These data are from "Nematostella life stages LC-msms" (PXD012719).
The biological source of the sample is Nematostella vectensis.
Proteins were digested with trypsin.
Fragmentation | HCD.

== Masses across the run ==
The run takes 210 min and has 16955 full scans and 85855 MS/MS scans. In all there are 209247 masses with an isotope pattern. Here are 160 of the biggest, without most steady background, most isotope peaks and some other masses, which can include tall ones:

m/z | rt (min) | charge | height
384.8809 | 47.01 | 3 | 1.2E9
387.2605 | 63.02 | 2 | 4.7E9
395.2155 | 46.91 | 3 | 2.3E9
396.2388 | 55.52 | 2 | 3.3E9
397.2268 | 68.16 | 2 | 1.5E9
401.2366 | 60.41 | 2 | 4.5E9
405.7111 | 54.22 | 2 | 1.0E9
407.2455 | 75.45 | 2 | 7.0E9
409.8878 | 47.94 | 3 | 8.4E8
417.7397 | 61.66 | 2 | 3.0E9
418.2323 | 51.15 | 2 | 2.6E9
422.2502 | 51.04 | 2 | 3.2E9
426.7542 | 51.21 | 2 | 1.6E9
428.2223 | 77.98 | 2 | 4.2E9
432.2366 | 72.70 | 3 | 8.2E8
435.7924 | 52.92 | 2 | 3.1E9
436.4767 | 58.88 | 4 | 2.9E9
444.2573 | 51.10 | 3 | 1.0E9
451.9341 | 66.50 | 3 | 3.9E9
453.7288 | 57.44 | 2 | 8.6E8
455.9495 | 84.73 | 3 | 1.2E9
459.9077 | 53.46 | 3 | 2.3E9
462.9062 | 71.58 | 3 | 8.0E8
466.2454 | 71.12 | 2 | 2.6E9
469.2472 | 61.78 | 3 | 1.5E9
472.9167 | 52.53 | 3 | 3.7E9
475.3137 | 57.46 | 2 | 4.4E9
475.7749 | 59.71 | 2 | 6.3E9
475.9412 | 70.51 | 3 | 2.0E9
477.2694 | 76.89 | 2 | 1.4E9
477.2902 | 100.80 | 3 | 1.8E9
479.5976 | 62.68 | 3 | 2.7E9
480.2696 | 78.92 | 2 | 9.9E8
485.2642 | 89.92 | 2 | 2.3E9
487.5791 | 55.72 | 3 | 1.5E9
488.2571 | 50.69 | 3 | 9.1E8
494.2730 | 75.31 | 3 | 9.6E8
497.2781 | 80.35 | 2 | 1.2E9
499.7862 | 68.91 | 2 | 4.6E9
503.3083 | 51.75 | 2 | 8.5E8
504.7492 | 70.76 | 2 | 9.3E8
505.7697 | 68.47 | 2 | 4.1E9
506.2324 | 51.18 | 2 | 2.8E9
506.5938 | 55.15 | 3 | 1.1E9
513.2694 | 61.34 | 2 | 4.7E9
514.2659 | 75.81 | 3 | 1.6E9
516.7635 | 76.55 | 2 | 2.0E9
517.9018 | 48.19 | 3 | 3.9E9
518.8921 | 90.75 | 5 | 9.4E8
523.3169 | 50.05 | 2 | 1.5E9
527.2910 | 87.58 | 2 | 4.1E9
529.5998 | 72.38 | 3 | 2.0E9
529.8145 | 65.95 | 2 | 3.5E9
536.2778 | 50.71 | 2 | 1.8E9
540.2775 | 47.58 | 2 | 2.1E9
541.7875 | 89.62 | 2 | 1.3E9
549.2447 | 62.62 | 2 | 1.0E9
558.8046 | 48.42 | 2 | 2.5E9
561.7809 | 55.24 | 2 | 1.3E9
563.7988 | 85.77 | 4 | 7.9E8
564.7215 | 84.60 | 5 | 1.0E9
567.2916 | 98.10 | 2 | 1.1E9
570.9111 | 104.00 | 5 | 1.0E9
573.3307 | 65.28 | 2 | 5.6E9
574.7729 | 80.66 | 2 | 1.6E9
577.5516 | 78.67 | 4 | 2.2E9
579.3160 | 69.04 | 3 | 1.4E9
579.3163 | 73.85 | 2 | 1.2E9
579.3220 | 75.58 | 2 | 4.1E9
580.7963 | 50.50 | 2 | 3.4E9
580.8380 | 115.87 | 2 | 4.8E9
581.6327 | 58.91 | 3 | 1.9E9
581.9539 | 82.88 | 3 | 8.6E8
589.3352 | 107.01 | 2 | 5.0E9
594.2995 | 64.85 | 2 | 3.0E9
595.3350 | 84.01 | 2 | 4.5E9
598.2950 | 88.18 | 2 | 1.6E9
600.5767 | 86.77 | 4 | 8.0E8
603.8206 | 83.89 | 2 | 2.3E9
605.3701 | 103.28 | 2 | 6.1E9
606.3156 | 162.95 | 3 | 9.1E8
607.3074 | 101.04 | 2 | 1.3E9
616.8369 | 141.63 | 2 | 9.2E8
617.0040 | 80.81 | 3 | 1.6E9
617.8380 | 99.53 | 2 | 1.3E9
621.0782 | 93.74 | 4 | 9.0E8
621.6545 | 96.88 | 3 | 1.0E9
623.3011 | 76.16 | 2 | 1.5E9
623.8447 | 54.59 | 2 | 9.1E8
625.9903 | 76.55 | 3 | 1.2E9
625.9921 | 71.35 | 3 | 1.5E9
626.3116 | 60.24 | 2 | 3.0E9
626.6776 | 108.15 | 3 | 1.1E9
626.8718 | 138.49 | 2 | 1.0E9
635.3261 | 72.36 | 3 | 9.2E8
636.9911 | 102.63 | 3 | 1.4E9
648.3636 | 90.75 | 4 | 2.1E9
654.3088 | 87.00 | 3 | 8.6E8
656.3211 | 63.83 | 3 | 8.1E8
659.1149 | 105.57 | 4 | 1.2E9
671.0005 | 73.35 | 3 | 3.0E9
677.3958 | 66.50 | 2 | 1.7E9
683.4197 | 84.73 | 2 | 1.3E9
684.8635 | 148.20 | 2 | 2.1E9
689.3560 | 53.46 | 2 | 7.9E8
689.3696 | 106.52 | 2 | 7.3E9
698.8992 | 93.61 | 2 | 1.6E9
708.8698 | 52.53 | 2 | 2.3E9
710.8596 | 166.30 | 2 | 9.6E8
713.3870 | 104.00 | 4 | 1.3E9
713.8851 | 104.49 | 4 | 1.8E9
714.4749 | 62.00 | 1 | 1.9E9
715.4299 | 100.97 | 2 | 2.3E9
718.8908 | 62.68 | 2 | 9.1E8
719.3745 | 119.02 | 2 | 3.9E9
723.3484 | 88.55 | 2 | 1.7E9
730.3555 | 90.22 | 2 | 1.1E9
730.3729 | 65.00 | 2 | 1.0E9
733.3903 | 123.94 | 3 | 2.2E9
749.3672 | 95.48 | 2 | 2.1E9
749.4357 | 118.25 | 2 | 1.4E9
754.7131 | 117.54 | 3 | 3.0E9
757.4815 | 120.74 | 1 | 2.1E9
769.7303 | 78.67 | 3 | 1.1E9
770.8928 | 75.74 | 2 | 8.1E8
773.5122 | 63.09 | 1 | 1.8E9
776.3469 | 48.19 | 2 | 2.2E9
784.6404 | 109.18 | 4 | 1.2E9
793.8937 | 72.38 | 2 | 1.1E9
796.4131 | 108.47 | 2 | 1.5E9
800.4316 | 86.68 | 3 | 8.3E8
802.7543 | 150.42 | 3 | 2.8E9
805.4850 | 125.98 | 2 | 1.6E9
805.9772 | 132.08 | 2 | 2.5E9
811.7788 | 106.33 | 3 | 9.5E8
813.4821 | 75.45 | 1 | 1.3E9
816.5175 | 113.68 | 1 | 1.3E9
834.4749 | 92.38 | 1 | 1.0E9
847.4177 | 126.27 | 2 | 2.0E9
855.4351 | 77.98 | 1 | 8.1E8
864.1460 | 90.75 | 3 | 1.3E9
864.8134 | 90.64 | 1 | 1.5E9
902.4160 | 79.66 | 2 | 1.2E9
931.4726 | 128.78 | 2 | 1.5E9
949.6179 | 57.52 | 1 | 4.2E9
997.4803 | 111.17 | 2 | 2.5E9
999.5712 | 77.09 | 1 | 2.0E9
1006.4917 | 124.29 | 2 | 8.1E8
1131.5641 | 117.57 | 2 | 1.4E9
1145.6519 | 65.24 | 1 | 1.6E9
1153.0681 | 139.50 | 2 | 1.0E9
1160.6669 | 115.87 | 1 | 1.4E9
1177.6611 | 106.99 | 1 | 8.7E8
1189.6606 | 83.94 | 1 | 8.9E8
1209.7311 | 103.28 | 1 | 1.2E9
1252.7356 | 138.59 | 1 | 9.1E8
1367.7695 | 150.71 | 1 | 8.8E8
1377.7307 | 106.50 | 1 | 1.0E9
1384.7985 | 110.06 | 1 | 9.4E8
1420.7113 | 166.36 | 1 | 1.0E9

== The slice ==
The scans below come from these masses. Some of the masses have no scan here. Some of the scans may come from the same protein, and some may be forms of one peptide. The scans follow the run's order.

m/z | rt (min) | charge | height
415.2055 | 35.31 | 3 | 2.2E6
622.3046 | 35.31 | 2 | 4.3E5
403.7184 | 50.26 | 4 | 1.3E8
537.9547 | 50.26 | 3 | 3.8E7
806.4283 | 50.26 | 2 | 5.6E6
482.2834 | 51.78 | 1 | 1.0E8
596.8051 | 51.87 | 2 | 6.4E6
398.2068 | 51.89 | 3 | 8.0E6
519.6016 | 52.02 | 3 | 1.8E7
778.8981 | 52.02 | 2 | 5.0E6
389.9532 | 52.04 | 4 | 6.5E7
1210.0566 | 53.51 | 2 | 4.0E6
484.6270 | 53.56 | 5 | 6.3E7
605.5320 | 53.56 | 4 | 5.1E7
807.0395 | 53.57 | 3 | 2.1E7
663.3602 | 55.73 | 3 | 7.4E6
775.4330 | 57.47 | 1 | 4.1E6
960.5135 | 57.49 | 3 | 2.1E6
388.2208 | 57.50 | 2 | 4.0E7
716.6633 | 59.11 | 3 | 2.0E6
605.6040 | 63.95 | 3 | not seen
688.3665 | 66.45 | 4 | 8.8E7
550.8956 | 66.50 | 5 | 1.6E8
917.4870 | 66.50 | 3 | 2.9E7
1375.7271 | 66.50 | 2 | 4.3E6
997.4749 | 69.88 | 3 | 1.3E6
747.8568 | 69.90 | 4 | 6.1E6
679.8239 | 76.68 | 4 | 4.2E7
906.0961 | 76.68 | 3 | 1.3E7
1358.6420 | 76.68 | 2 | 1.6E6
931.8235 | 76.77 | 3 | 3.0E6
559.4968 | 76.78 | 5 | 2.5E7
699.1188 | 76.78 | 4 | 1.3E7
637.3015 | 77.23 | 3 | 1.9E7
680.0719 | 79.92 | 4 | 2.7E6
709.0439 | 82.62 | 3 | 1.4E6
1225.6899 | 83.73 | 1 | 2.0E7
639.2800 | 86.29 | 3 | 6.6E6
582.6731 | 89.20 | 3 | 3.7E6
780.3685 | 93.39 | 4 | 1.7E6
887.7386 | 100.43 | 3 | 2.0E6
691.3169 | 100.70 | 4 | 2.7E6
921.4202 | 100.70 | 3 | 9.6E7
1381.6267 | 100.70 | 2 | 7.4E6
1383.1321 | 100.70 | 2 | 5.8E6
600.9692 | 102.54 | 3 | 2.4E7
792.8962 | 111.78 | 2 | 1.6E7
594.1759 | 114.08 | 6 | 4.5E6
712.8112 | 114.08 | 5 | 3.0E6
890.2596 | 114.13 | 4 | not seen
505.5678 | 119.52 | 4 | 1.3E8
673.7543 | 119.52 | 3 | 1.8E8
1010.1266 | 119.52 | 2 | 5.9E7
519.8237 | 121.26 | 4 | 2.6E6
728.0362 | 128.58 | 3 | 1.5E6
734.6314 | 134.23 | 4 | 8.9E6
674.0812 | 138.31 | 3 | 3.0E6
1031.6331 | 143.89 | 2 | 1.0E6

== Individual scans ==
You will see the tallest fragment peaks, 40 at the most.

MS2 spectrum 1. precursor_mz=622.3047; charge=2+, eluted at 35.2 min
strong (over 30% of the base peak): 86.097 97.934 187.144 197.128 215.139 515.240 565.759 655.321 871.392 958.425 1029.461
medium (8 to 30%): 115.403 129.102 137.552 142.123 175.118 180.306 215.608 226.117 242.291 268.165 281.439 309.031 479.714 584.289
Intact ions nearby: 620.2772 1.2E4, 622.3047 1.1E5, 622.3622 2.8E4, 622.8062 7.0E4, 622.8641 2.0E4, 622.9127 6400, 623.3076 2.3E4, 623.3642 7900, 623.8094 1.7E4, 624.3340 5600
Hits:
- ITASSEANSAHR (99%)
Matched peaks: L/I immonium = 86.097, y(1) = 175.118, a(2) = 187.144, b(2)-H2O = 197.128, b(2) = 215.139, b(3)-H2O = 268.165, y(9)++ = 479.714, y(10)++ = 515.240, y(11)++ = 565.759, y(5) = 584.289, y(6) = 655.321, y(8) = 871.392, y(9) = 958.425, y(10) = 1029.461

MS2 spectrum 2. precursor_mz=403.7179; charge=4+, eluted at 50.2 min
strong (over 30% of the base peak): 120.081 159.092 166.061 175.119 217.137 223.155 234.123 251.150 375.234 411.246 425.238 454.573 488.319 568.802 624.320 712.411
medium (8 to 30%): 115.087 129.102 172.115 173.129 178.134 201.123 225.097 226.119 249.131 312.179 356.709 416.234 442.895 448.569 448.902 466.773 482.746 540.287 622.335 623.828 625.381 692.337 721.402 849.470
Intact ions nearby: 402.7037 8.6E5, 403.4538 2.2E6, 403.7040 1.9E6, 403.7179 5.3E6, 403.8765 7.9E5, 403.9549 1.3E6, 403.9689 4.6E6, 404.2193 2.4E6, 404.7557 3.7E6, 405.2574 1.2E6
Hits:
- IHPQTWHSHISLR (99%)
Matched peaks: W immonium = 159.092, int(IS-CO) = 173.129, y(1) = 175.119, int(IS) = 201.123, a(2) = 223.155, int(HS) = 225.097, int(PQ) = 226.119, b(2) = 251.150, y(6)++ = 356.709, y(3) = 375.234, y(7)-H2O++ = 416.234, y(7)++ = 425.238, y(11)+++ = 454.573, y(4) = 488.319, y(9)++ = 568.802, y(10)-H2O++ = 623.828, y(10)-NH3++ = 624.320, y(5) = 625.381, y(6) = 712.411, y(7) = 849.470

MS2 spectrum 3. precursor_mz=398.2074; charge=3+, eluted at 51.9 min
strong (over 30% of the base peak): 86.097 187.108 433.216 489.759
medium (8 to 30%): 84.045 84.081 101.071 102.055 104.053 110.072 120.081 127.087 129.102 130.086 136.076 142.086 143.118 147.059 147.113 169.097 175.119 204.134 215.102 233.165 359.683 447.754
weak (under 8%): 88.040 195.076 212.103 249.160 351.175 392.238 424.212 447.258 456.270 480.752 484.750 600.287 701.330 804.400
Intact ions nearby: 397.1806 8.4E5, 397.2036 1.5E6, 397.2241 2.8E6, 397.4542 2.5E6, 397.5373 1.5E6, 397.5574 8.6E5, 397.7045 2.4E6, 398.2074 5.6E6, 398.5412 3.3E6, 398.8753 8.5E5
Hits:
- DVIFTGNRDR (90%)
Matched peaks: L/I immonium = 86.097, a(1) = 88.040, F immonium = 120.081, y(1) = 175.119, a(2) = 187.108, b(2) = 215.102, y(6)++ = 359.683, y(7)-H2O++ = 424.212, y(7)++ = 433.216, y(8)-H2O++ = 480.752, y(8)++ = 489.759, y(5)-NH3 = 600.287, y(6)-NH3 = 701.330

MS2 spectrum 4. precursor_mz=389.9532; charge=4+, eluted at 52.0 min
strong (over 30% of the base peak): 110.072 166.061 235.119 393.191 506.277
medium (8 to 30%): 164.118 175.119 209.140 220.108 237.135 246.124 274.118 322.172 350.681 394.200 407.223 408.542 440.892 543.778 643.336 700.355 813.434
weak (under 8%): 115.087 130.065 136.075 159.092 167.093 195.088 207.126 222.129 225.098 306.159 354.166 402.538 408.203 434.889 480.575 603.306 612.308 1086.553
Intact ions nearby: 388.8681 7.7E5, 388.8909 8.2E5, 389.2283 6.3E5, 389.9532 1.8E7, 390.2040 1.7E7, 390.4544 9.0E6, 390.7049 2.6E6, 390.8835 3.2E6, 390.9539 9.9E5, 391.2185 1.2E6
Hits:
- VHPHSWLGHISMR (99%)
Matched peaks: H immonium = 110.072, W immonium = 159.092, int(GH-CO) = 167.093, y(1) = 175.119, int(GH) = 195.088, int(HP-CO) = 207.126, a(2) = 209.140, int(HS) = 225.098, int(HP) = 235.119, b(2) = 237.135, int(SW-CO) = 246.124, int(SW) = 274.118, y(2) = 306.159, y(5)++ = 322.172, y(6)++ = 350.681, y(3) = 393.191, y(7)++ = 407.223, y(10)+++ = 408.542, y(11)+++ = 440.892, y(4) = 506.277, y(9)++ = 543.778, y(10)-H2O++ = 603.306, y(10)++ = 612.308, y(5) = 643.336, y(6) = 700.355, y(7) = 813.434, y(9) = 1086.553

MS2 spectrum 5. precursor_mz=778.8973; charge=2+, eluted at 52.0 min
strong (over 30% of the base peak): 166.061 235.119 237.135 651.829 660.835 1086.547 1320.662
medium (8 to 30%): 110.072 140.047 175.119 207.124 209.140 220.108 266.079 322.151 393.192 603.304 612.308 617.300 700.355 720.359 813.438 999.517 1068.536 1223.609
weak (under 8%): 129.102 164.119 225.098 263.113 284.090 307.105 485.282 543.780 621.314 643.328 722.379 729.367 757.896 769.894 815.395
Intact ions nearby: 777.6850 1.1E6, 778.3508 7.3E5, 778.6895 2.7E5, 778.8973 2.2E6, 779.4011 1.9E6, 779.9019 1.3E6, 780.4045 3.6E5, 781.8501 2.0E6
Same neutral mass as scan 4, at another charge and at about the same time. Recurring here: scan 4's y(1), y(3), y(5), y(6), y(7), y(9), y(9)++ and y(10)++.
Hits:
- VHPHSWLGHISMR (99%)
Matched peaks: H immonium = 110.072, y(1) = 175.119, int(HP-CO) = 207.124, a(2) = 209.140, int(HS) = 225.098, int(HP) = 235.119, b(2) = 237.135, int(PHS) = 322.151, y(3) = 393.192, y(9)++ = 543.780, y(10)-H2O++ = 603.304, y(10)++ = 612.308, int(PHSWL) = 621.314, y(5) = 643.328, y(11)-H2O++ = 651.829, y(11)++ = 660.835, y(6) = 700.355, y(12)-H2O++ = 720.359, y(12)++ = 729.367, prec-H2O++ = 769.894, y(7) = 813.438, y(8) = 999.517, y(9)-H2O = 1068.536, y(9) = 1086.547, y(10) = 1223.609, y(11) = 1320.662

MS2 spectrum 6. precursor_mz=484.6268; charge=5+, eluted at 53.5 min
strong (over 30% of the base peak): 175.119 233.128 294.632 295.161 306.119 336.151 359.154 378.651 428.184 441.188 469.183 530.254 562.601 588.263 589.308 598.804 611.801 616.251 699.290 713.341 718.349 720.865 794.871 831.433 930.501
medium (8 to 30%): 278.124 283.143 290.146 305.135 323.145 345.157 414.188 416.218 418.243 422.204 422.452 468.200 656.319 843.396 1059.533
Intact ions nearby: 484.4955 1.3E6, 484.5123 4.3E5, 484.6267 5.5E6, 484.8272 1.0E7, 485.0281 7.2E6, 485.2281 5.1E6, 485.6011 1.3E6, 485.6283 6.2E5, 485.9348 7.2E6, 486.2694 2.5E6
Hits:
- QGHYFTPYNDHEVLEGNKDR (99%)
Matched peaks: y(1) = 175.119, y(2) = 290.146, y(5)++ = 295.161, b(3)-H2O = 305.135, b(3)-NH3 = 306.119, b(3) = 323.145, b(6)-NH3++ = 359.154, y(7)++ = 416.218, y(3) = 418.243, b(4)-H2O = 468.200, b(4)-NH3 = 469.183, y(13)+++ = 530.254, y(14)+++ = 562.601, y(5) = 589.308, y(10)++ = 598.804, b(5)-NH3 = 616.251, y(11)++ = 656.319, y(12)++ = 713.341, y(6) = 718.349, y(13)++ = 794.871, y(7) = 831.433, y(14)++ = 843.396, y(8) = 930.501, y(9) = 1059.533

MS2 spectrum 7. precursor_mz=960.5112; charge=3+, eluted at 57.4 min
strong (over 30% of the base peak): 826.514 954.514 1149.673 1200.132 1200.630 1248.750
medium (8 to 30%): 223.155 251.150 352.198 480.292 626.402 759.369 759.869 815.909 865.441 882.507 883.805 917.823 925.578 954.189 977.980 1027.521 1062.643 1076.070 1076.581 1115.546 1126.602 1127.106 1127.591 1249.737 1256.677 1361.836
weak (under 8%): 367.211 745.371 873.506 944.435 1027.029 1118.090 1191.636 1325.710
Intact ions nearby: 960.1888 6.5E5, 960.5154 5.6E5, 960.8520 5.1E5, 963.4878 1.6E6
Hits:
- KTHIFTGNTDQHHIVSHVISPAVIAR selected as M+1 (75%)
- KTHIFTGN[+0.9840]TDQHHIVSHVISPAVIAR (10%)
The extra dalton could be deamidation or an isotope peak.
Matched peaks under the best match: int(HI-CO) = 223.155, int(HI) = 251.150, int(THI) = 352.198, b(3) = 367.211, b(4) = 480.292, y(6) = 626.402, b(13)++ = 759.369, b(13)++ isotope = 759.869, b(14)++ = 815.909, y(8) = 826.514, b(15)++ = 865.441, y(16)-H2O++ = 873.506, y(16)++ = 882.507, y(24)+++ = 883.805, y(9) = 925.578, prec-H2O+++ = 954.189, prec-NH3+++ = 954.514, b(18)++ = 1027.029, b(18)++ isotope = 1027.521, y(10) = 1062.643, y(20)++ = 1076.070, b(10) = 1115.546, b(20)-H2O++ = 1118.090, y(21)++ = 1126.602, y(21)++ isotope = 1127.106, y(11) = 1149.673, y(22)-NH3++ = 1191.636, y(22)++ = 1200.132, y(22)++ isotope = 1200.630, y(12) = 1248.750, y(23)++ = 1256.677, y(13) = 1361.836

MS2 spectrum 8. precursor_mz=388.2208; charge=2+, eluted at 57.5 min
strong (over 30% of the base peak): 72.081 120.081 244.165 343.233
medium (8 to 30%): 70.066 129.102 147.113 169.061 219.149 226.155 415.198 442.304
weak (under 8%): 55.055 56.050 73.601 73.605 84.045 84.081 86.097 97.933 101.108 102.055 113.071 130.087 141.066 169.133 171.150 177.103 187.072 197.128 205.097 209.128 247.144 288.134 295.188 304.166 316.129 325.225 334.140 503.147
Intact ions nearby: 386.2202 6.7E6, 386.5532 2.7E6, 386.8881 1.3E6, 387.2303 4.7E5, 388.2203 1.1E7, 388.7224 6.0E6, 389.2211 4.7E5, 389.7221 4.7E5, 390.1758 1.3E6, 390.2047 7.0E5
Hits:
- EGFVVPK (99%)
Matched peaks: P immonium = 70.066, V immonium = 72.081, E-H2O immonium = 84.045, K-NH3 immonium = 84.081, K immonium = 101.108, a(1) = 102.055, F immonium = 120.081, y(1)-H2O = 129.102, y(1)-NH3 = 130.087, y(1) = 147.113, b(2)-H2O = 169.061, int(VP-CO) = 169.133, int(GF-CO) = 177.103, b(2) = 187.072, int(VP) = 197.128, int(GF) = 205.097, int(FV-CO) = 219.149, y(2)-H2O = 226.155, y(2) = 244.165, int(FV) = 247.144, y(5)++ = 295.188, int(GFV) = 304.166, b(3)-H2O = 316.129, y(3)-H2O = 325.225, b(3) = 334.140, y(3) = 343.233, b(4)-H2O = 415.198, y(4) = 442.304

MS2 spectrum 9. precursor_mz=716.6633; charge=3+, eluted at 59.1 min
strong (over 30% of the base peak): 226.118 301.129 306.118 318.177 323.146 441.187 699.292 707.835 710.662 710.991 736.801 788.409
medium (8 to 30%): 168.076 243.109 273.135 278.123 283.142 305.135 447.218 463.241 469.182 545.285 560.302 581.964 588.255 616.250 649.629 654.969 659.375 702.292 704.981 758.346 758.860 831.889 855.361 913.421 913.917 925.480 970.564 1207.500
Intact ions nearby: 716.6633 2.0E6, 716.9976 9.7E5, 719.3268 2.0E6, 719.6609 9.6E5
Compared with scan 6, this peptide measures about 271.13 Da lighter. Recurring here: that scan's b(3). Moved by the same mass: that scan's y(5) to 318.177 (y(3) here), y(6) to 447.218 (y(4) here), y(7) to 560.302 (y(5) here), y(8) to 659.375 (y(6) here), y(9) to 788.409 (y(7) here).
Hits:
- QGHYFTPYNDHEVLEGNK (99%)
Matched peaks: b(2)-H2O = 168.076, int(HY-CO) = 273.135, int(HY) = 301.129, b(3)-H2O = 305.135, b(3)-NH3 = 306.118, y(3) = 318.177, b(3) = 323.146, y(4) = 447.218, y(8)++ = 463.241, b(4)-NH3 = 469.182, y(5) = 560.302, b(5)-NH3 = 616.250, y(16)+++ = 654.969, y(6) = 659.375, y(12)++ = 707.835, prec-H2O+++ = 710.662, prec-NH3+++ = 710.991, b(12)-NH3++ = 736.801, y(13)++ = 758.346, y(7) = 788.409, y(14)++ = 831.889, y(15)++ = 913.421, y(15)++ isotope = 913.917, y(8) = 925.480

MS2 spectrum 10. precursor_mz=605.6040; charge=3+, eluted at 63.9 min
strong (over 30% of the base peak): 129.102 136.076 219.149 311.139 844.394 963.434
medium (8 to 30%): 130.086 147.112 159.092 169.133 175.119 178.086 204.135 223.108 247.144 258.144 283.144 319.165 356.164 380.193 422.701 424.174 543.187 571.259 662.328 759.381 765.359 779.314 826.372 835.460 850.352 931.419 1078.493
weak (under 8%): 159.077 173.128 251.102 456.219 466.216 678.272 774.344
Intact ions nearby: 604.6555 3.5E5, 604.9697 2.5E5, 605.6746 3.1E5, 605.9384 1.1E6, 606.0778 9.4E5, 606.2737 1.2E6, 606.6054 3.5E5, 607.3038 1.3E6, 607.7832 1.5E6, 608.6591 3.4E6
Hits:
- YSQDGSVFSPYQHN[+0.9840]GK (99%)
Matched peaks: y(1)-H2O = 129.102, y(1)-NH3 = 130.086, Y immonium = 136.076, y(1) = 147.112, y(2) = 204.135, int(VF-CO) = 219.149, a(2) = 223.108, int(VF) = 247.144, b(2) = 251.102, y(3) = 319.165, y(7)++ = 422.701, y(4) = 456.219, y(8)++ = 466.216, y(14)-NH3++ = 774.344, y(15)++ = 826.372, y(7) = 844.394, y(8) = 931.419, y(9) = 1078.493

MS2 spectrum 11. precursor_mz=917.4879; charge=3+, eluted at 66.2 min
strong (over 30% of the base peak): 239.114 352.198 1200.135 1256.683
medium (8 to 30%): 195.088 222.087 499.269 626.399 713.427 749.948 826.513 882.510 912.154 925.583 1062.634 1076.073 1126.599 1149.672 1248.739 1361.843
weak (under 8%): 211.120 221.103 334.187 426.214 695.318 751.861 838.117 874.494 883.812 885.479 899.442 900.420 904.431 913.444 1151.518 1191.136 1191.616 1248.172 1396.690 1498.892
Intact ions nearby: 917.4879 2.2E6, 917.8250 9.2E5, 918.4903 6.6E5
Hits:
- THIFTGNTDQHHIVSHVISPAVIAR (99%)
Matched peaks: a(2) = 211.120, b(2)-H2O = 221.103, b(2) = 239.114, b(3)-H2O = 334.187, b(3) = 352.198, b(4) = 499.269, y(6) = 626.399, b(12)++ = 695.318, y(7) = 713.427, y(14)++ = 749.948, b(13)++ = 751.861, y(8) = 826.513, y(23)+++ = 838.117, y(16)++ = 882.510, y(24)+++ = 883.812, b(16)-H2O++ = 904.431, b(16)++ = 913.444, y(9) = 925.583, y(10) = 1062.634, y(20)++ = 1076.073, y(21)++ = 1126.599, y(11) = 1149.672, y(22)-H2O++ = 1191.136, y(22)-NH3++ = 1191.616, y(22)++ = 1200.135, y(23)-NH3++ = 1248.172, y(12) = 1248.739, y(23)++ = 1256.683, y(13) = 1361.843, y(14) = 1498.892

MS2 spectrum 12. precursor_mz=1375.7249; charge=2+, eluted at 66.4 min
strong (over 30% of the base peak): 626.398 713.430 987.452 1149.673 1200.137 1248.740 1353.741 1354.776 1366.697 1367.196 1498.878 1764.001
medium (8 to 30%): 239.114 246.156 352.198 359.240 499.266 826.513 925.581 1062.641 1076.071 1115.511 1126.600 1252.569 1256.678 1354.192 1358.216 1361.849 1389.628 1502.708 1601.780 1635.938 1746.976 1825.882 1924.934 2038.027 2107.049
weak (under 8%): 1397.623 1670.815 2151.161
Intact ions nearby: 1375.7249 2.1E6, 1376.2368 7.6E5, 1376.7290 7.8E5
Same neutral mass as scan 11, at another charge and at about the same time. Recurring here: that scan's y(10), y(11), y(12), y(14), y(20)++, y(21)++, y(22)++ and y(23)++.
Hits:
- THIFTGNTDQHHIVSHVISPAVIAR (99%)
Matched peaks: b(2) = 239.114, y(2) = 246.156, b(3) = 352.198, y(3) = 359.240, b(4) = 499.266, y(6) = 626.398, y(7) = 713.430, y(8) = 826.513, y(9) = 925.581, b(9) = 987.452, y(10) = 1062.641, y(20)++ = 1076.071, b(10) = 1115.511, y(21)++ = 1126.600, y(11) = 1149.673, y(22)++ = 1200.137, y(12) = 1248.740, b(11) = 1252.569, y(23)++ = 1256.678, b(12) = 1389.628, y(14) = 1498.878, b(13) = 1502.708, b(14) = 1601.780, y(15) = 1635.938, b(15)-H2O = 1670.815, y(16)-NH3 = 1746.976, y(16) = 1764.001, b(16) = 1825.882, b(17) = 1924.934, b(18) = 2038.027, b(19)-H2O = 2107.049

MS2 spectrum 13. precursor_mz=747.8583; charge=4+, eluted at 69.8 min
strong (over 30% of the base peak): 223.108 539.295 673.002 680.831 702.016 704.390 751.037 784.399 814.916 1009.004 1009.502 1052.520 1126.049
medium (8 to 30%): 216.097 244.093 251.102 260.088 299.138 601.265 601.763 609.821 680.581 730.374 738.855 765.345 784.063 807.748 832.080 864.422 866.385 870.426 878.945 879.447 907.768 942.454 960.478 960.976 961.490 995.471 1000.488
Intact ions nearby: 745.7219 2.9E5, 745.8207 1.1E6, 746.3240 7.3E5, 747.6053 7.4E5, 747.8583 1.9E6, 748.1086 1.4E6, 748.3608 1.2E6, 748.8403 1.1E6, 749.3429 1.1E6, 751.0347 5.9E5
Hits:
- YSQDGSVFSPYQHNGKDVIFTGNRDR selected as M+1 (90%)
Matched peaks: int(SQ) = 216.097, a(2) = 223.108, int(QD) = 244.093, b(2) = 251.102, int(DGS) = 260.088, y(9)++ = 539.295, y(17)+++ = 673.002, y(18)+++ = 702.016, y(19)+++ = 751.037, y(20)+++ = 784.063, y(20)+++ isotope = 784.399, y(14)++ = 814.916, y(22)+++ = 832.080, y(23)+++ = 870.426, y(15)++ = 878.945, y(15)++ isotope = 879.447, y(16)++ = 960.478, y(16)++ isotope = 960.976, y(8)-NH3 = 961.490, y(17)-NH3++ = 1000.488, y(17)++ = 1009.004, y(17)++ isotope = 1009.502, y(18)++ = 1052.520, y(19)++ = 1126.049

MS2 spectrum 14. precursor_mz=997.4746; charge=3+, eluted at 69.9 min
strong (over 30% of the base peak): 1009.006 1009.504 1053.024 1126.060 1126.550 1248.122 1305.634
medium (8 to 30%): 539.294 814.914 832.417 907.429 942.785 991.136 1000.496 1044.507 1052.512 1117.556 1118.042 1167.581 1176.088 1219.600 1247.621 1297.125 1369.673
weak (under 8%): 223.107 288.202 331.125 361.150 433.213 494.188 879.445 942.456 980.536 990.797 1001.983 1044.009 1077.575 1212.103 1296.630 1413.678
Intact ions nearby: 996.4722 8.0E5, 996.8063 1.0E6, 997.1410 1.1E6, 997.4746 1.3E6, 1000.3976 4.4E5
Hits:
- YSQDGSVFSPYQ[+0.9840]HNGKDVIFTGNRDR selected as M+2 (40%)
- YSQDGSVFSPYQHNGKDVIFTGNRDR selected as M+3 (30%)
- YSQDGSVFSPYQHN[+0.9840]GKDVIFTGNRDR selected as M+2 (20%)
The extra dalton could be deamidation or an isotope peak.
Matched peaks under the best match: a(2) = 223.107, int(SQD) = 331.125, b(3)-H2O = 361.150, y(7)++ = 433.213, b(4) = 494.188, y(9)++ = 539.294, y(14)++ = 814.914, y(15)++ = 879.445, y(25)+++ = 942.456, y(25)+++ isotope = 942.785, prec-H2O+++ = 990.797, prec-NH3+++ = 991.136, y(17)-H2O++ = 1000.496, y(17)++ = 1009.504, y(18)-H2O++ = 1044.009, y(18)-NH3++ = 1044.507, y(18)++ = 1053.024, y(9) = 1077.575, y(19)-H2O++ = 1117.556, y(19)-NH3++ = 1118.042, y(19)++ = 1126.550, y(20)-NH3++ = 1167.581, y(20)++ = 1176.088, y(21)++ = 1219.600, y(22)++ = 1248.122, y(23)-H2O++ = 1296.630, y(23)-NH3++ = 1297.125, y(23)++ = 1305.634, y(24)++ = 1369.673

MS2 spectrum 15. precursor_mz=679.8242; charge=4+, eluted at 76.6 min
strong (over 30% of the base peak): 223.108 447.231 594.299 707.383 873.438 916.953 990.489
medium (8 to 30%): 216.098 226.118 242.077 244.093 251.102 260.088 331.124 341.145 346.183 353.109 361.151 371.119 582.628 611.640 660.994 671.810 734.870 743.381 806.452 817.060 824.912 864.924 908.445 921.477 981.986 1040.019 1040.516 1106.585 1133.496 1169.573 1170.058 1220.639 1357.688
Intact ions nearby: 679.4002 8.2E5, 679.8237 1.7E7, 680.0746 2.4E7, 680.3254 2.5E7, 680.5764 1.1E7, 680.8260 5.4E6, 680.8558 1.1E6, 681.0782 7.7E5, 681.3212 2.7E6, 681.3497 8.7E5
Against scan 10, the neutral mass is about 901.48 Da heavier. Recurring here: that scan's b(2). Shifted by that mass, divided by the ion's charge: scan 10's y(3) to 1220.639 (y(11) here), y(4) to 1357.688 (y(12) here), y(7)++ to 873.438 (y(15)++ here), y(8)++ to 916.953 (y(16)++ here).
Hits:
- YSQDGSVFSPYQHNGKDVIFTGNR (99%)
Matched peaks: int(SQ) = 216.098, a(2) = 223.108, int(DGS-H2O) = 242.077, int(QD) = 244.093, b(2) = 251.102, int(DGS) = 260.088, int(SQD) = 331.124, y(3) = 346.183, b(3)-H2O = 361.151, y(4) = 447.231, y(15)+++ = 582.628, y(5) = 594.299, y(16)+++ = 611.640, y(6) = 707.383, y(13)-NH3++ = 734.870, y(13)++ = 743.381, y(7) = 806.452, y(14)++ = 824.912, y(15)-NH3++ = 864.924, y(15)++ = 873.438, y(16)-NH3++ = 908.445, y(16)++ = 916.953, y(8) = 921.477, y(17)++ = 990.489, y(18)++ = 1040.019, y(18)++ isotope = 1040.516, y(10) = 1106.585, y(21)++ = 1169.573, y(11) = 1220.639, y(12) = 1357.688

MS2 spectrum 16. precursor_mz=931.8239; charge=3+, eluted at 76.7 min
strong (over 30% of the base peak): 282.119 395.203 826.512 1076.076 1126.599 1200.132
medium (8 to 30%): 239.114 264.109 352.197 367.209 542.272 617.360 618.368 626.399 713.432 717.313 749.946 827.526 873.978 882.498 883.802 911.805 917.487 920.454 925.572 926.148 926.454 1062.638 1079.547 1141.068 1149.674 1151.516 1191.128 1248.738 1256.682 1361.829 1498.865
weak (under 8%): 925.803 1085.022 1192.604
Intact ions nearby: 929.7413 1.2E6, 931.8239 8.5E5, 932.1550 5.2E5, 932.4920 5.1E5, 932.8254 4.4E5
Relative to scan 11, this peptide measures about 43.01 Da heavier. Recurring here: scan 11's y(14), y(14)++, y(16)++, y(20)++, y(21)++, y(22)++, y(23)++ and y(24)+++. Moved by the same mass: scan 11's b(2) to 282.119, b(3) to 395.203, b(4) to 542.272.
Hits:
- [+43.0058]-THIFTGNTDQHHIVSHVISPAVIAR (85%)
Matched peaks: b(2)-H2O = 264.109, b(2) = 282.119, a(3) = 367.209, b(3) = 395.203, b(4) = 542.272, y(6) = 626.399, y(7) = 713.432, y(14)++ = 749.946, y(8) = 826.512, y(16)++ = 882.498, y(24)+++ = 883.802, y(9) = 925.572, prec-NH3+++ = 926.148, y(10) = 1062.638, y(20)++ = 1076.076, y(21)++ = 1126.599, y(11) = 1149.674, y(22)-H2O++ = 1191.128, y(22)++ = 1200.132, y(12) = 1248.738, y(23)++ = 1256.682, y(13) = 1361.829, y(14) = 1498.865

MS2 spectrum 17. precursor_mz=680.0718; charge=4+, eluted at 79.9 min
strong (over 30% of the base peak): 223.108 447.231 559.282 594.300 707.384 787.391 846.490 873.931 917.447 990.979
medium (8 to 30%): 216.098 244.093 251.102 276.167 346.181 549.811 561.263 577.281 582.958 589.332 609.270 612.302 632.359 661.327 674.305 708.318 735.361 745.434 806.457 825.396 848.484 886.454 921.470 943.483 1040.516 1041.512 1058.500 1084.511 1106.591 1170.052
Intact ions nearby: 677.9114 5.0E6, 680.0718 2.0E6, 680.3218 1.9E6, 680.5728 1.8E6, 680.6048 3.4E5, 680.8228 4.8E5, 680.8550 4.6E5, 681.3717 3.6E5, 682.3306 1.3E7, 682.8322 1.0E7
Relative to scan 15, this peptide measures about 0.99 Da heavier. The peaks in common include scan 15's b(2), y(3), y(4), y(5), y(6), y(7), y(8) and y(10). Shifted by that mass, divided by the ion's charge: scan 15's y(14)++ to 825.396, y(15)++ to 873.931, y(15)+++ to 582.958, y(16)++ to 917.447, y(17)++ to 990.979.
Hits:
- YSQDGSVFSPYQHN[+0.9840]GKDVIFTGNR (85%)
- YSQDGSVFSPYQ[+0.9840]HNGKDVIFTGNR (10%)
Too few site-determining ions to place the modification firmly.
Matched peaks under the best match: int(SQ) = 216.098, a(2) = 223.108, int(QD) = 244.093, b(2) = 251.102, y(3) = 346.181, y(4) = 447.231, y(5)-NH3 = 577.281, y(15)+++ = 582.958, y(5) = 594.300, y(6) = 707.384, y(13)-NH3++ = 735.361, y(7) = 806.457, y(14)++ = 825.396, y(15)++ = 873.931, y(16)++ = 917.447, y(8) = 921.470, y(17)++ = 990.979, y(18)++ = 1040.516, y(10) = 1106.591, y(21)++ = 1170.052

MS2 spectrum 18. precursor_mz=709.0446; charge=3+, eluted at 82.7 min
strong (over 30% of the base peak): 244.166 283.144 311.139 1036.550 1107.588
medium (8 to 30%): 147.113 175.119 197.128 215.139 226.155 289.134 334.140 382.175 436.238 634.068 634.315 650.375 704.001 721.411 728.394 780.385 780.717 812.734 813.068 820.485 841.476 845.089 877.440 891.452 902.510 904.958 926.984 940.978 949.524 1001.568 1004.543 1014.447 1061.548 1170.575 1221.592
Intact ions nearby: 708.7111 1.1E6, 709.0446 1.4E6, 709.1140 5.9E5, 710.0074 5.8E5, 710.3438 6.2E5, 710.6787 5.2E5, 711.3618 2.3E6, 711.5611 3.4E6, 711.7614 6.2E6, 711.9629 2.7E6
Hits:
- ISLREELYGC[+57.0215]KEGFVVPK selected as M+1 (90%)
Matched peaks: y(1) = 147.113, y(2)-H2O = 226.155, y(2) = 244.166, int(EGF) = 334.140, b(6) = 728.394, b(7) = 841.476, b(15)++ = 891.452, b(16)++ = 940.978, b(8) = 1004.543, b(9) = 1061.548, b(10) = 1221.592

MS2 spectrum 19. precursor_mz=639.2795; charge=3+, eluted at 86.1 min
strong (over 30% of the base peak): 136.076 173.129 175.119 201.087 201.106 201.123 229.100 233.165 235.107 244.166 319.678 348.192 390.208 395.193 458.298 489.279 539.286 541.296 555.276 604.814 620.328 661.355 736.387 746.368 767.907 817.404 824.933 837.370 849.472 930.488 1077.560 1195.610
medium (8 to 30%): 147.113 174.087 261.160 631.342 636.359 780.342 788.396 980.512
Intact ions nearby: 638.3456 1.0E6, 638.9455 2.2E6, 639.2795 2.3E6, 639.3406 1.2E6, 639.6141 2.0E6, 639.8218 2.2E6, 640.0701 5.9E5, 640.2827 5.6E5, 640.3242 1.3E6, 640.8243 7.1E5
Hits:
- AEFYGC[+57.0215]TDGFEPPAEPK selected as M+1 (85%)
Matched peaks: Y immonium = 136.076, y(1) = 147.113, b(2) = 201.087, y(2) = 244.166, y(6)++ = 319.678, y(5) = 541.296

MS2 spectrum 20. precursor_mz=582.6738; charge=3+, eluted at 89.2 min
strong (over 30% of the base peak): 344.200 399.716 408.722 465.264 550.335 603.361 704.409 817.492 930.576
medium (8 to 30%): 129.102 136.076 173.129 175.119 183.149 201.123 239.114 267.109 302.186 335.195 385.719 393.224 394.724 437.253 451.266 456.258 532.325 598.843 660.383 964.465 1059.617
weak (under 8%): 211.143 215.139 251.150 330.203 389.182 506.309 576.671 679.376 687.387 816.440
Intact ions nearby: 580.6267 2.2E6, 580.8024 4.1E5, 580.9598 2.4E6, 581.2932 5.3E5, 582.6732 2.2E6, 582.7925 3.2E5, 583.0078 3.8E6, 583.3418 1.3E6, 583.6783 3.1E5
Hits: none found

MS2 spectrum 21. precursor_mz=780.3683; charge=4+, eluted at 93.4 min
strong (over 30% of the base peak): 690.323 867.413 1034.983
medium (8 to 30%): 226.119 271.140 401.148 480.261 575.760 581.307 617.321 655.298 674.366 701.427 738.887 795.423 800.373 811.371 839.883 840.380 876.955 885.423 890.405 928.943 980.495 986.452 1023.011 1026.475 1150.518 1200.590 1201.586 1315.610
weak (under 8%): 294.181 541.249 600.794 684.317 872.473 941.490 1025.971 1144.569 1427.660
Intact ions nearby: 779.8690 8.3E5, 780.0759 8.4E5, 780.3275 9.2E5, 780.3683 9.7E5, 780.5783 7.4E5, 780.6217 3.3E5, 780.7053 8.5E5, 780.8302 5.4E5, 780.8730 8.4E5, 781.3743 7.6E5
Hits:
- TGAWSAGSNDQYQYLEFQFSHPTKVTR (60%)
Matched peaks: y(5)-NH3++ = 294.181, y(11)++ = 674.366, y(6) = 701.427, y(12)++ = 738.887, y(13)++ = 795.423, y(14)++ = 876.955

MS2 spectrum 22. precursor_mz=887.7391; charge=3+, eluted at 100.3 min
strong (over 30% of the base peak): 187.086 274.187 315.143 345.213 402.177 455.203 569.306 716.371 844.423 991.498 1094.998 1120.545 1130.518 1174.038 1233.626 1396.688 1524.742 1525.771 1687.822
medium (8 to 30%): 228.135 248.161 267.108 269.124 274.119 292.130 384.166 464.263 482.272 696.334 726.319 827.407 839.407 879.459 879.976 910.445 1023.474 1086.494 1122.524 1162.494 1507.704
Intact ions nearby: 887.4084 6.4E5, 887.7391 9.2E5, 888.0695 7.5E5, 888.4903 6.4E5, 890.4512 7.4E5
Hits:
- GAWSAGSNDQYQYLEFQFSHPTK (99%)
Matched peaks: y(2) = 248.161, int(WS) = 274.119, int(QY) = 292.130, b(3) = 315.143, y(3) = 345.213, b(4)-H2O = 384.166, b(4) = 402.177, b(5)-H2O = 455.203, y(4)-H2O = 464.263, y(4) = 482.272, y(5) = 569.306, y(6) = 716.371, y(7)-NH3 = 827.407, y(7) = 844.423, y(8) = 991.498, y(18)-NH3++ = 1086.494, y(18)++ = 1094.998, y(9) = 1120.545, y(19)++ = 1130.518, y(20)++ = 1174.038, y(10) = 1233.626, y(11) = 1396.688, y(12)-NH3 = 1507.704, y(12) = 1524.742, y(13) = 1687.822

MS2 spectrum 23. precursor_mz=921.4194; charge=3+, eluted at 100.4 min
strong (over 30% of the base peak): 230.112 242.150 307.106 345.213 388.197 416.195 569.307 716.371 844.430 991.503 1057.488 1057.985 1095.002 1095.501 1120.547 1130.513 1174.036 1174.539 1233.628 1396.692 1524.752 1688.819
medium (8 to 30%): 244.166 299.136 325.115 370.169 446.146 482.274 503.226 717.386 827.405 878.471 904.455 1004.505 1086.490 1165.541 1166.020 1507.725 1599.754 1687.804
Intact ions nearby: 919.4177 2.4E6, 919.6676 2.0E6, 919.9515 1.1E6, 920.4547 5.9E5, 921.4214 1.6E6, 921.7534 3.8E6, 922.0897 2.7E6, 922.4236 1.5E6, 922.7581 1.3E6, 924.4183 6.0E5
Compared with scan 22, the neutral mass is about 101.04 Da heavier. The peaks in common include scan 22's y(9), y(10), y(11), y(12), y(13), y(18)++, y(19)++ and y(20)++. Shifted by that mass: that scan's b(3) to 416.195 (b(4) here), b(4) to 503.226 (b(5) here).
Hits:
- TGAWSAGSNDQYQYLEFQFSHPTK (99%)
Matched peaks: b(3) = 230.112, y(3) = 345.213, a(4) = 388.197, b(4) = 416.195, y(4) = 482.274, b(5) = 503.226, y(5) = 569.307, y(6) = 716.371, y(7)-NH3 = 827.405, y(7) = 844.430, y(8) = 991.503, y(17)-H2O++ = 1057.488, y(17)-NH3++ = 1057.985, y(18)-NH3++ = 1086.490, y(18)++ = 1095.002, y(18)++ isotope = 1095.501, y(9) = 1120.547, y(19)++ = 1130.513, y(20)-NH3++ = 1165.541, y(20)++ = 1174.036, y(20)++ isotope = 1174.539, y(10) = 1233.628, y(11) = 1396.692, y(12)-NH3 = 1507.725, y(12) = 1524.752, y(13) = 1687.804, y(13) isotope = 1688.819

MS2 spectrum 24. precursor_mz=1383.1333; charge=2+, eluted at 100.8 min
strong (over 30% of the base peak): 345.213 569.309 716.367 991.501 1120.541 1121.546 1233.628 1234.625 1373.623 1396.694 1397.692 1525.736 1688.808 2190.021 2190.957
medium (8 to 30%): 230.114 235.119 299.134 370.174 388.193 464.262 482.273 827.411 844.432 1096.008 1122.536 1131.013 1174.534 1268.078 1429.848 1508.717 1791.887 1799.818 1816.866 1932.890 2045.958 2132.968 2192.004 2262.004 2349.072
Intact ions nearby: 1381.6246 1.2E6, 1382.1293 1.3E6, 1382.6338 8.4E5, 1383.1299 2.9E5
Hits:
- TGAWSAGSNDQYQ[+0.9840]YLEFQFSHPTK selected as M+2 (90%)
Matched peaks: b(3) = 230.114, int(HP) = 235.119, y(3) = 345.213, y(4)-H2O = 464.262, y(4) = 482.273, y(5) = 569.309, y(6) = 716.367, y(7)-NH3 = 827.411, y(7) = 844.432, y(8) = 991.501, y(9) = 1120.541, y(9) isotope = 1121.546, y(19)++ = 1131.013, y(20)++ = 1174.534, y(10) = 1233.628, y(10) isotope = 1234.625, prec-NH3++ = 1373.623, y(11) = 1396.694, y(11) isotope = 1397.692, y(12)-NH3 = 1508.717, y(12) = 1525.736, y(13) = 1688.808, y(14)-NH3 = 1799.818, y(14) = 1816.866, y(16) = 2045.958, y(17) = 2132.968

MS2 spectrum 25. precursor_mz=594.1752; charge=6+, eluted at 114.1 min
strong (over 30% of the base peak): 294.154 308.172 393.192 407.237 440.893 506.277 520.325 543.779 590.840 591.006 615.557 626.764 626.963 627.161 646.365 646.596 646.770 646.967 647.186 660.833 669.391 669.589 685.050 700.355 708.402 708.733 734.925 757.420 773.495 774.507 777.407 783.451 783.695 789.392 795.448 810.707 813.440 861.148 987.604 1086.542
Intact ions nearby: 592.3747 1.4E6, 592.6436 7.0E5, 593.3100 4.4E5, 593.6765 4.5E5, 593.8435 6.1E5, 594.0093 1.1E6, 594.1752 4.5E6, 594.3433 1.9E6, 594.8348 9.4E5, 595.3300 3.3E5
Hits:
- NTIVGHILKPTIFALLLRVHPHSWLGHISMR selected as M+3 (50%)
- N[+0.9840]TIVGHILKPTIFALLLRVHPHSWLGHISMR selected as M+2 (40%)
The extra dalton could be deamidation or an isotope peak.
Matched peaks under the best match: int(VGH) = 294.154, int(GHI) = 308.172, y(3) = 393.192, int(IVGH) = 407.237, y(11)+++ = 440.893, y(4) = 506.277, y(9)++ = 543.779, prec-NH3^6 = 590.840, prec-NH3^6 isotope = 591.006, y(11)++ = 660.833, y(6) = 700.355, y(18)+++ = 708.402, y(18)+++ isotope = 708.733, y(19)+++ = 757.420, y(7) = 813.440, y(22)+++ = 861.148, y(9) = 1086.542

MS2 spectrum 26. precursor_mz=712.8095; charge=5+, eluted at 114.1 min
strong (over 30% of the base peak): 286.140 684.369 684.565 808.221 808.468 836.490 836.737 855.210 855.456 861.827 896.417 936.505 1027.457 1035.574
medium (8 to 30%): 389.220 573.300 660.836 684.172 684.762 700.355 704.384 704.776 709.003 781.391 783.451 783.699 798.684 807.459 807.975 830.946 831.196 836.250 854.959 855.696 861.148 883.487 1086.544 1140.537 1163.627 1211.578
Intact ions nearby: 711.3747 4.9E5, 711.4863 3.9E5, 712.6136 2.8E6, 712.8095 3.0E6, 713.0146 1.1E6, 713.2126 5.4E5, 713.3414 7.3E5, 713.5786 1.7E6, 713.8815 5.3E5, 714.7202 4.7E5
Hits:
- NTIVGHILKPTIFALLLRVHPHSWLGHISMR selected as M+3 (50%)
- N[+0.9840]TIVGHILKPTIFALLLRVHPHSWLGHISMR selected as M+2 (5%)
The extra dalton could be deamidation or an isotope peak.
Matched peaks under the best match: y(11)++ = 660.836, y(6) = 700.355, y(22)+++ = 861.148, y(9) = 1086.544

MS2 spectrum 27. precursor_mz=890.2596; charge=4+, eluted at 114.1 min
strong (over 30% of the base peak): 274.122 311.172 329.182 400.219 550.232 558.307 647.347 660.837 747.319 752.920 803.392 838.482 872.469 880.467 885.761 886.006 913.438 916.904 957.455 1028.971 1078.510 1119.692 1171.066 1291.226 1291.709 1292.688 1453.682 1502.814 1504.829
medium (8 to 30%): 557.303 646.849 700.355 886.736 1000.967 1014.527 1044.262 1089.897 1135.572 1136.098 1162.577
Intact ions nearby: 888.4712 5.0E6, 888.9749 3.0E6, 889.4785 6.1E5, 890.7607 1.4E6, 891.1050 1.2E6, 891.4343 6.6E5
Hits:
- NTIVGHILKPTIFALLLRVHPHSWLGHISMR selected as M+1 (40%)
Matched peaks: b(3)-H2O = 311.172, b(3) = 329.182, y(11)++ = 660.837, y(6) = 700.355, prec-NH3++++ = 885.761, prec-NH3++++ isotope = 886.006, y(22)++ = 1291.226

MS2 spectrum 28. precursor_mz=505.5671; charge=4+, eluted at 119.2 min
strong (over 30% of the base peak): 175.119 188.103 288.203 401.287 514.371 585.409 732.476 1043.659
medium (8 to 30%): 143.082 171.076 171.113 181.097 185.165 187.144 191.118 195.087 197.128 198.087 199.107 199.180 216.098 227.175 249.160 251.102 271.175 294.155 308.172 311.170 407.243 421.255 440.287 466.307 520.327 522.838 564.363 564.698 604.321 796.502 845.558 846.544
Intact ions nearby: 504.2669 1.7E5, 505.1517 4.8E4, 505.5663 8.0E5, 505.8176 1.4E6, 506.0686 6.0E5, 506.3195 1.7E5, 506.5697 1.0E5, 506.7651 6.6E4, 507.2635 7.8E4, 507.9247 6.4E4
Hits:
- NTIVGHILKPTIFALLLR (99%)
Matched peaks: int(PT-CO) = 171.113, y(1) = 175.119, int(PT-H2O) = 181.097, a(2) = 188.103, int(GH) = 195.087, b(2)-H2O = 198.087, int(PT) = 199.107, int(IL-CO) = 199.180, b(2) = 216.098, int(IL) = 227.175, y(2)-NH3 = 271.175, y(2) = 288.203, int(VGH) = 294.155, int(GHI) = 308.172, b(3)-H2O = 311.170, y(3) = 401.287, int(IVGH) = 407.243, int(GHIL) = 421.255, int(LKPT) = 440.287, y(4) = 514.371, y(15)+++ = 564.363, y(15)+++ isotope = 564.698, y(5) = 585.409, b(6)-H2O = 604.321, y(6) = 732.476, y(14)++ = 796.502, y(7) = 845.558, y(9) = 1043.659

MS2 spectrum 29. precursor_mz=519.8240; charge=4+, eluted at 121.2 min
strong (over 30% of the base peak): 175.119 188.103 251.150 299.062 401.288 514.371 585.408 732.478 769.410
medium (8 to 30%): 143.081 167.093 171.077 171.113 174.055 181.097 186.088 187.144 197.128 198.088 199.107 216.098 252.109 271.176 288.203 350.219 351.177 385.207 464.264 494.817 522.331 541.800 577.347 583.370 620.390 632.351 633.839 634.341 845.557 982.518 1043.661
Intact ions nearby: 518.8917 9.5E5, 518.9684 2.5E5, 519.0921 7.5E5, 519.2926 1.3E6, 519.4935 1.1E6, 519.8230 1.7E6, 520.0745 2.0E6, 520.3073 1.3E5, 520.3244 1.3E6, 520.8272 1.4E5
Hits:
- NTIVGH[+57.0215]ILKPTIFALLLR (40%)
- NTIVGHILK[+57.0215]PTIFALLLR (30%)
Too few site-determining ions to place the modification firmly.
Matched peaks under the best match: int(PT-CO) = 171.113, y(1) = 175.119, int(PT-H2O) = 181.097, a(2) = 188.103, b(2)-H2O = 198.088, int(PT) = 199.107, b(2) = 216.098, int(GH[+57.0215]) = 252.109, y(2)-NH3 = 271.176, y(2) = 288.203, int(VGH[+57.0215]) = 351.177, y(3) = 401.288, int(IVGH[+57.0215]) = 464.264, y(4) = 514.371, y(9)++ = 522.331, y(15)+++ = 583.370, y(5) = 585.408, y(6) = 732.478, y(7) = 845.557, y(9) = 1043.661

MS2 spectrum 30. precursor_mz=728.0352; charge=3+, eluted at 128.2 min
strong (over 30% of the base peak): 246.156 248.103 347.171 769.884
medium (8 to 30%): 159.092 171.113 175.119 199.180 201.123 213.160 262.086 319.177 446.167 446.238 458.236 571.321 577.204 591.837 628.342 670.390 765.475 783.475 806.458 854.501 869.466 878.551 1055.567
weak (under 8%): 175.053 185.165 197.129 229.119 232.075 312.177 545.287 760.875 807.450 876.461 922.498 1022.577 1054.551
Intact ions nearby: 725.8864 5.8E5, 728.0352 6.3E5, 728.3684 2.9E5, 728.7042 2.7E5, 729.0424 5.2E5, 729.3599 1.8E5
Hits:
- [+43.0058]-GFVVPTPPEC[+57.0215]NSAIVLPDAR (90%)
Matched peaks: y(1) = 175.119, int(IV-CO) = 185.165, int(VP) = 197.129, int(IV) = 213.160, y(2) = 246.156, b(2) = 248.103, a(3) = 319.177, b(3) = 347.171, b(4) = 446.238, y(4) = 458.236, y(5) = 571.321, y(6) = 670.390, y(14)-H2O++ = 760.875, y(14)++ = 769.884, y(7) = 783.475, y(8) = 854.501

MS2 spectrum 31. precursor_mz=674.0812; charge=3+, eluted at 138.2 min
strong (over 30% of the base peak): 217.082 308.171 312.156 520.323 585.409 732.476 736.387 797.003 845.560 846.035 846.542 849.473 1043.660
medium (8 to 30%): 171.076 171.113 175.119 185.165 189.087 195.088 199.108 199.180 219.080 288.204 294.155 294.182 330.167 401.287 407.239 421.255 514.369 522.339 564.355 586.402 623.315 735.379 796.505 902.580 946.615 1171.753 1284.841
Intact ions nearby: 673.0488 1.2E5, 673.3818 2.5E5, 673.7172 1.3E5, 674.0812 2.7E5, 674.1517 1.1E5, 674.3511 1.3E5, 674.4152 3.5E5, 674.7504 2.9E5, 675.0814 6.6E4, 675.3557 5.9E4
Compared with scan 28, this peptide measures about 0.98 Da heavier. The peaks in common include scan 28's y(2), y(3), y(4), y(5), y(6), y(7), y(9) and y(14)++. Shifted by that mass: scan 28's b(2) to 217.082.
Hits:
- N[+0.9840]TIVGHILKPTIFALLLR (95%)
Matched peaks: int(PT-CO) = 171.113, y(1) = 175.119, a(2) = 189.087, int(GH) = 195.088, int(PT) = 199.108, b(2) = 217.082, y(2) = 288.204, int(VGH) = 294.155, int(GHI) = 308.171, b(6)++ = 312.156, b(3) = 330.167, y(3) = 401.287, int(IVGH) = 407.239, int(GHIL) = 421.255, y(4) = 514.369, y(9)++ = 522.339, y(5) = 585.409, b(6) = 623.315, y(6) = 732.476, y(14)++ = 796.505, y(14)++ isotope = 797.003, y(7) = 845.560, y(15)++ = 846.035, y(15)++ isotope = 846.542, b(8) = 849.473, y(16)++ = 902.580, y(8) = 946.615, y(9) = 1043.660, y(10) = 1171.753, y(11) = 1284.841

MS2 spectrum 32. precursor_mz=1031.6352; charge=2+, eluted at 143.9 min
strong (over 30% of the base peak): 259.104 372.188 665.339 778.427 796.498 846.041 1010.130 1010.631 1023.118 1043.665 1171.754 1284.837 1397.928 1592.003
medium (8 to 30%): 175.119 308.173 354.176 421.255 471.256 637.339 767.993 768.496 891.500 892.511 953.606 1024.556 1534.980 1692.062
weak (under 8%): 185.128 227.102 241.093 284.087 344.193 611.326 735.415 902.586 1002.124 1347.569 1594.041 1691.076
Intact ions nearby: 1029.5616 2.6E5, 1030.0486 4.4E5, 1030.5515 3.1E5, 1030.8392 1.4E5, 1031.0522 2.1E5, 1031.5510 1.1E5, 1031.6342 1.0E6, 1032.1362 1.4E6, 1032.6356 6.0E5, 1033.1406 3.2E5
Against scan 28, the neutral mass is about 43.02 Da heavier. Recurring here: scan 28's y(1), y(9) and y(14)++.
Hits:
- [+43.0058]-NTIVGHILKPTIFALLLR (85%)
Matched peaks: y(1) = 175.119, int(AL) = 185.128, b(2)-H2O = 241.093, b(2) = 259.104, int(GHI) = 308.173, a(3) = 344.193, b(3)-H2O = 354.176, b(3) = 372.188, int(GHIL) = 421.255, b(4) = 471.256, a(6) = 637.339, b(6) = 665.339, y(13)++ = 767.993, b(7) = 778.427, y(14)++ = 796.498, y(15)++ = 846.041, b(8) = 891.500, y(16)++ = 902.586, prec-NH3++ = 1023.118, y(9) = 1043.665, y(10) = 1171.754, y(11) = 1284.837, y(12) = 1397.928, y(13) = 1534.980, y(14) = 1592.003, y(15) = 1691.076

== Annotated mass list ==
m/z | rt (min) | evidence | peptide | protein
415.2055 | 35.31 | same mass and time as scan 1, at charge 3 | ITASSEANSAHR | Uncharacterized protein (A7SV43)
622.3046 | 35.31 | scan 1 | ITASSEANSAHR | Uncharacterized protein (A7SV43)
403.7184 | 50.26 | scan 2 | IHPQTWHSHISLR | Uncharacterized protein (A7SV43)
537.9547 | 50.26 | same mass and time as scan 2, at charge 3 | IHPQTWHSHISLR | Uncharacterized protein (A7SV43)
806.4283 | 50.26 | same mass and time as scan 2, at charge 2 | IHPQTWHSHISLR | Uncharacterized protein (A7SV43)
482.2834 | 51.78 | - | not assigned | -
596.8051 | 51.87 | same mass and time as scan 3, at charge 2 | DVIFTGNRDR | Uncharacterized protein (A7SV43)
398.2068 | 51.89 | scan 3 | DVIFTGNRDR | Uncharacterized protein (A7SV43)
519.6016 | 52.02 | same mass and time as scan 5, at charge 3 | VHPHSWLGHISMR | Uncharacterized protein (A7SV43)
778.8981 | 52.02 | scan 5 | VHPHSWLGHISMR | Uncharacterized protein (A7SV43)
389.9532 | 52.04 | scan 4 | VHPHSWLGHISMR | Uncharacterized protein (A7SV43)
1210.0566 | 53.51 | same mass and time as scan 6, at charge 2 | QGHYFTPYNDHEVLEGNKDR | Uncharacterized protein (A7SV43)
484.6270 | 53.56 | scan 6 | QGHYFTPYNDHEVLEGNKDR | Uncharacterized protein (A7SV43)
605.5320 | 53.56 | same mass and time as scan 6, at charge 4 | QGHYFTPYNDHEVLEGNKDR | Uncharacterized protein (A7SV43)
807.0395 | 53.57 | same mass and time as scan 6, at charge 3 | QGHYFTPYNDHEVLEGNKDR | Uncharacterized protein (A7SV43)
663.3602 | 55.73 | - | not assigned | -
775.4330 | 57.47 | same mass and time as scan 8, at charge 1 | EGFVVPK | Uncharacterized protein (A7SV43)
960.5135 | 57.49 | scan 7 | KTHIFTGNTDQHHIVSHVISPAVIAR selected as M+1 (uncertain) | Uncharacterized protein (A7SV43)
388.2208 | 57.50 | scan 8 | EGFVVPK | Uncharacterized protein (A7SV43)
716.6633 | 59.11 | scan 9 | QGHYFTPYNDHEVLEGNK | Uncharacterized protein (A7SV43)
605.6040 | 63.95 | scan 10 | YSQDGSVFSPYQHN[+0.9840]GK | Uncharacterized protein (A7SV43)
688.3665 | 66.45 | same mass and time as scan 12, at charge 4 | THIFTGNTDQHHIVSHVISPAVIAR | Uncharacterized protein (A7SV43)
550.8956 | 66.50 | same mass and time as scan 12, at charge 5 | THIFTGNTDQHHIVSHVISPAVIAR | Uncharacterized protein (A7SV43)
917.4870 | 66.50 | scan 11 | THIFTGNTDQHHIVSHVISPAVIAR | Uncharacterized protein (A7SV43)
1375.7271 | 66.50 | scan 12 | THIFTGNTDQHHIVSHVISPAVIAR | Uncharacterized protein (A7SV43)
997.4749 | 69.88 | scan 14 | YSQDGSVFSPYQ[+0.9840]HNGKDVIFTGNRDR selected as M+2 (uncertain) | Uncharacterized protein (A7SV43)
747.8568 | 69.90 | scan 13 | YSQDGSVFSPYQHNGKDVIFTGNRDR selected as M+1 | Uncharacterized protein (A7SV43)
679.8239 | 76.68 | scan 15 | YSQDGSVFSPYQHNGKDVIFTGNR | Uncharacterized protein (A7SV43)
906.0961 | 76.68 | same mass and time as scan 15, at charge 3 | YSQDGSVFSPYQHNGKDVIFTGNR | Uncharacterized protein (A7SV43)
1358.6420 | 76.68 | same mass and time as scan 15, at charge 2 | YSQDGSVFSPYQHNGKDVIFTGNR | Uncharacterized protein (A7SV43)
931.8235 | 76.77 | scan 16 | [+43.0058]-THIFTGNTDQHHIVSHVISPAVIAR | Uncharacterized protein (A7SV43)
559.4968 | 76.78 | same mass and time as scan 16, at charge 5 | [+43.0058]-THIFTGNTDQHHIVSHVISPAVIAR | Uncharacterized protein (A7SV43)
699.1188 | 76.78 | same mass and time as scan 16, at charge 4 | [+43.0058]-THIFTGNTDQHHIVSHVISPAVIAR | Uncharacterized protein (A7SV43)
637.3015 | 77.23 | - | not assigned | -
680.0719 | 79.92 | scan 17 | YSQDGSVFSPYQHN[+0.9840]GKDVIFTGNR (site uncertain) | Uncharacterized protein (A7SV43)
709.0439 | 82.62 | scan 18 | ISLREELYGC[+57.0215]KEGFVVPK selected as M+1 | Uncharacterized protein (A7SV43)
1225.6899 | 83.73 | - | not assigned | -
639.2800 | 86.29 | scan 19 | AEFYGC[+57.0215]TDGFEPPAEPK selected as M+1 | Uncharacterized protein (A7SV43)
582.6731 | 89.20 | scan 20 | not assigned | -
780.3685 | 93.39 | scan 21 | TGAWSAGSNDQYQYLEFQFSHPTKVTR (uncertain) | Uncharacterized protein (A7SV43), if the peptide is right
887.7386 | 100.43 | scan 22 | GAWSAGSNDQYQYLEFQFSHPTK | Uncharacterized protein (A7SV43)
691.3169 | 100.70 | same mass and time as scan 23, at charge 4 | TGAWSAGSNDQYQYLEFQFSHPTK | Uncharacterized protein (A7SV43)
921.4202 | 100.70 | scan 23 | TGAWSAGSNDQYQYLEFQFSHPTK | Uncharacterized protein (A7SV43)
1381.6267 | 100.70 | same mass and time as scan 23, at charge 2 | TGAWSAGSNDQYQYLEFQFSHPTK | Uncharacterized protein (A7SV43)
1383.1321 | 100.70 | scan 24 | TGAWSAGSNDQYQ[+0.9840]YLEFQFSHPTK selected as M+2 | Uncharacterized protein (A7SV43)
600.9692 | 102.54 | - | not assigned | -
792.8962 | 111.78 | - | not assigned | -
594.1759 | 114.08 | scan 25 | NTIVGHILKPTIFALLLRVHPHSWLGHISMR selected as M+3 (uncertain) | Uncharacterized protein (A7SV43)
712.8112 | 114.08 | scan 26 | NTIVGHILKPTIFALLLRVHPHSWLGHISMR selected as M+3 (uncertain) | Uncharacterized protein (A7SV43), if the peptide is right
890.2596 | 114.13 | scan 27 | NTIVGHILKPTIFALLLRVHPHSWLGHISMR selected as M+1 (only a guess) | Uncharacterized protein (A7SV43), if the peptide is right
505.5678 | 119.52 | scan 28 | NTIVGHILKPTIFALLLR | Uncharacterized protein (A7SV43)
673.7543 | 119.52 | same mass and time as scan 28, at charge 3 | NTIVGHILKPTIFALLLR | Uncharacterized protein (A7SV43)
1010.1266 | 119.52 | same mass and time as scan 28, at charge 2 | NTIVGHILKPTIFALLLR | Uncharacterized protein (A7SV43)
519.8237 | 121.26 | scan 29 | NTIVGH[+57.0215]ILKPTIFALLLR (only a guess) | Uncharacterized protein (A7SV43), if the peptide is right
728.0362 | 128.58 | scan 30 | [+43.0058]-GFVVPTPPEC[+57.0215]NSAIVLPDAR | Uncharacterized protein (A7SV43)
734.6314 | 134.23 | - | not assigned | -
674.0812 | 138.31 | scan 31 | N[+0.9840]TIVGHILKPTIFALLLR | Uncharacterized protein (A7SV43)
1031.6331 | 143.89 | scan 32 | [+43.0058]-NTIVGHILKPTIFALLLR | Uncharacterized protein (A7SV43)

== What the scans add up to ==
- Scans 1, 2, 3, 4, 5, 6, 7, 8, 9, 10, 11, 12, 13, 14, 15, 16, 17, 18, 19, 22, 23, 24, 25, 28, 30, 31 and 32: 19 peptides of Uncharacterized protein (NEMVEDRAFT_v1g247592, A7SV43). These scans cover residues 632-649, 744-794, 803-834, 849-872, 910-935, 939-968 and 1057-1082 of its 1323 residues. Scans 21, 26, 27 and 29 may belong here too.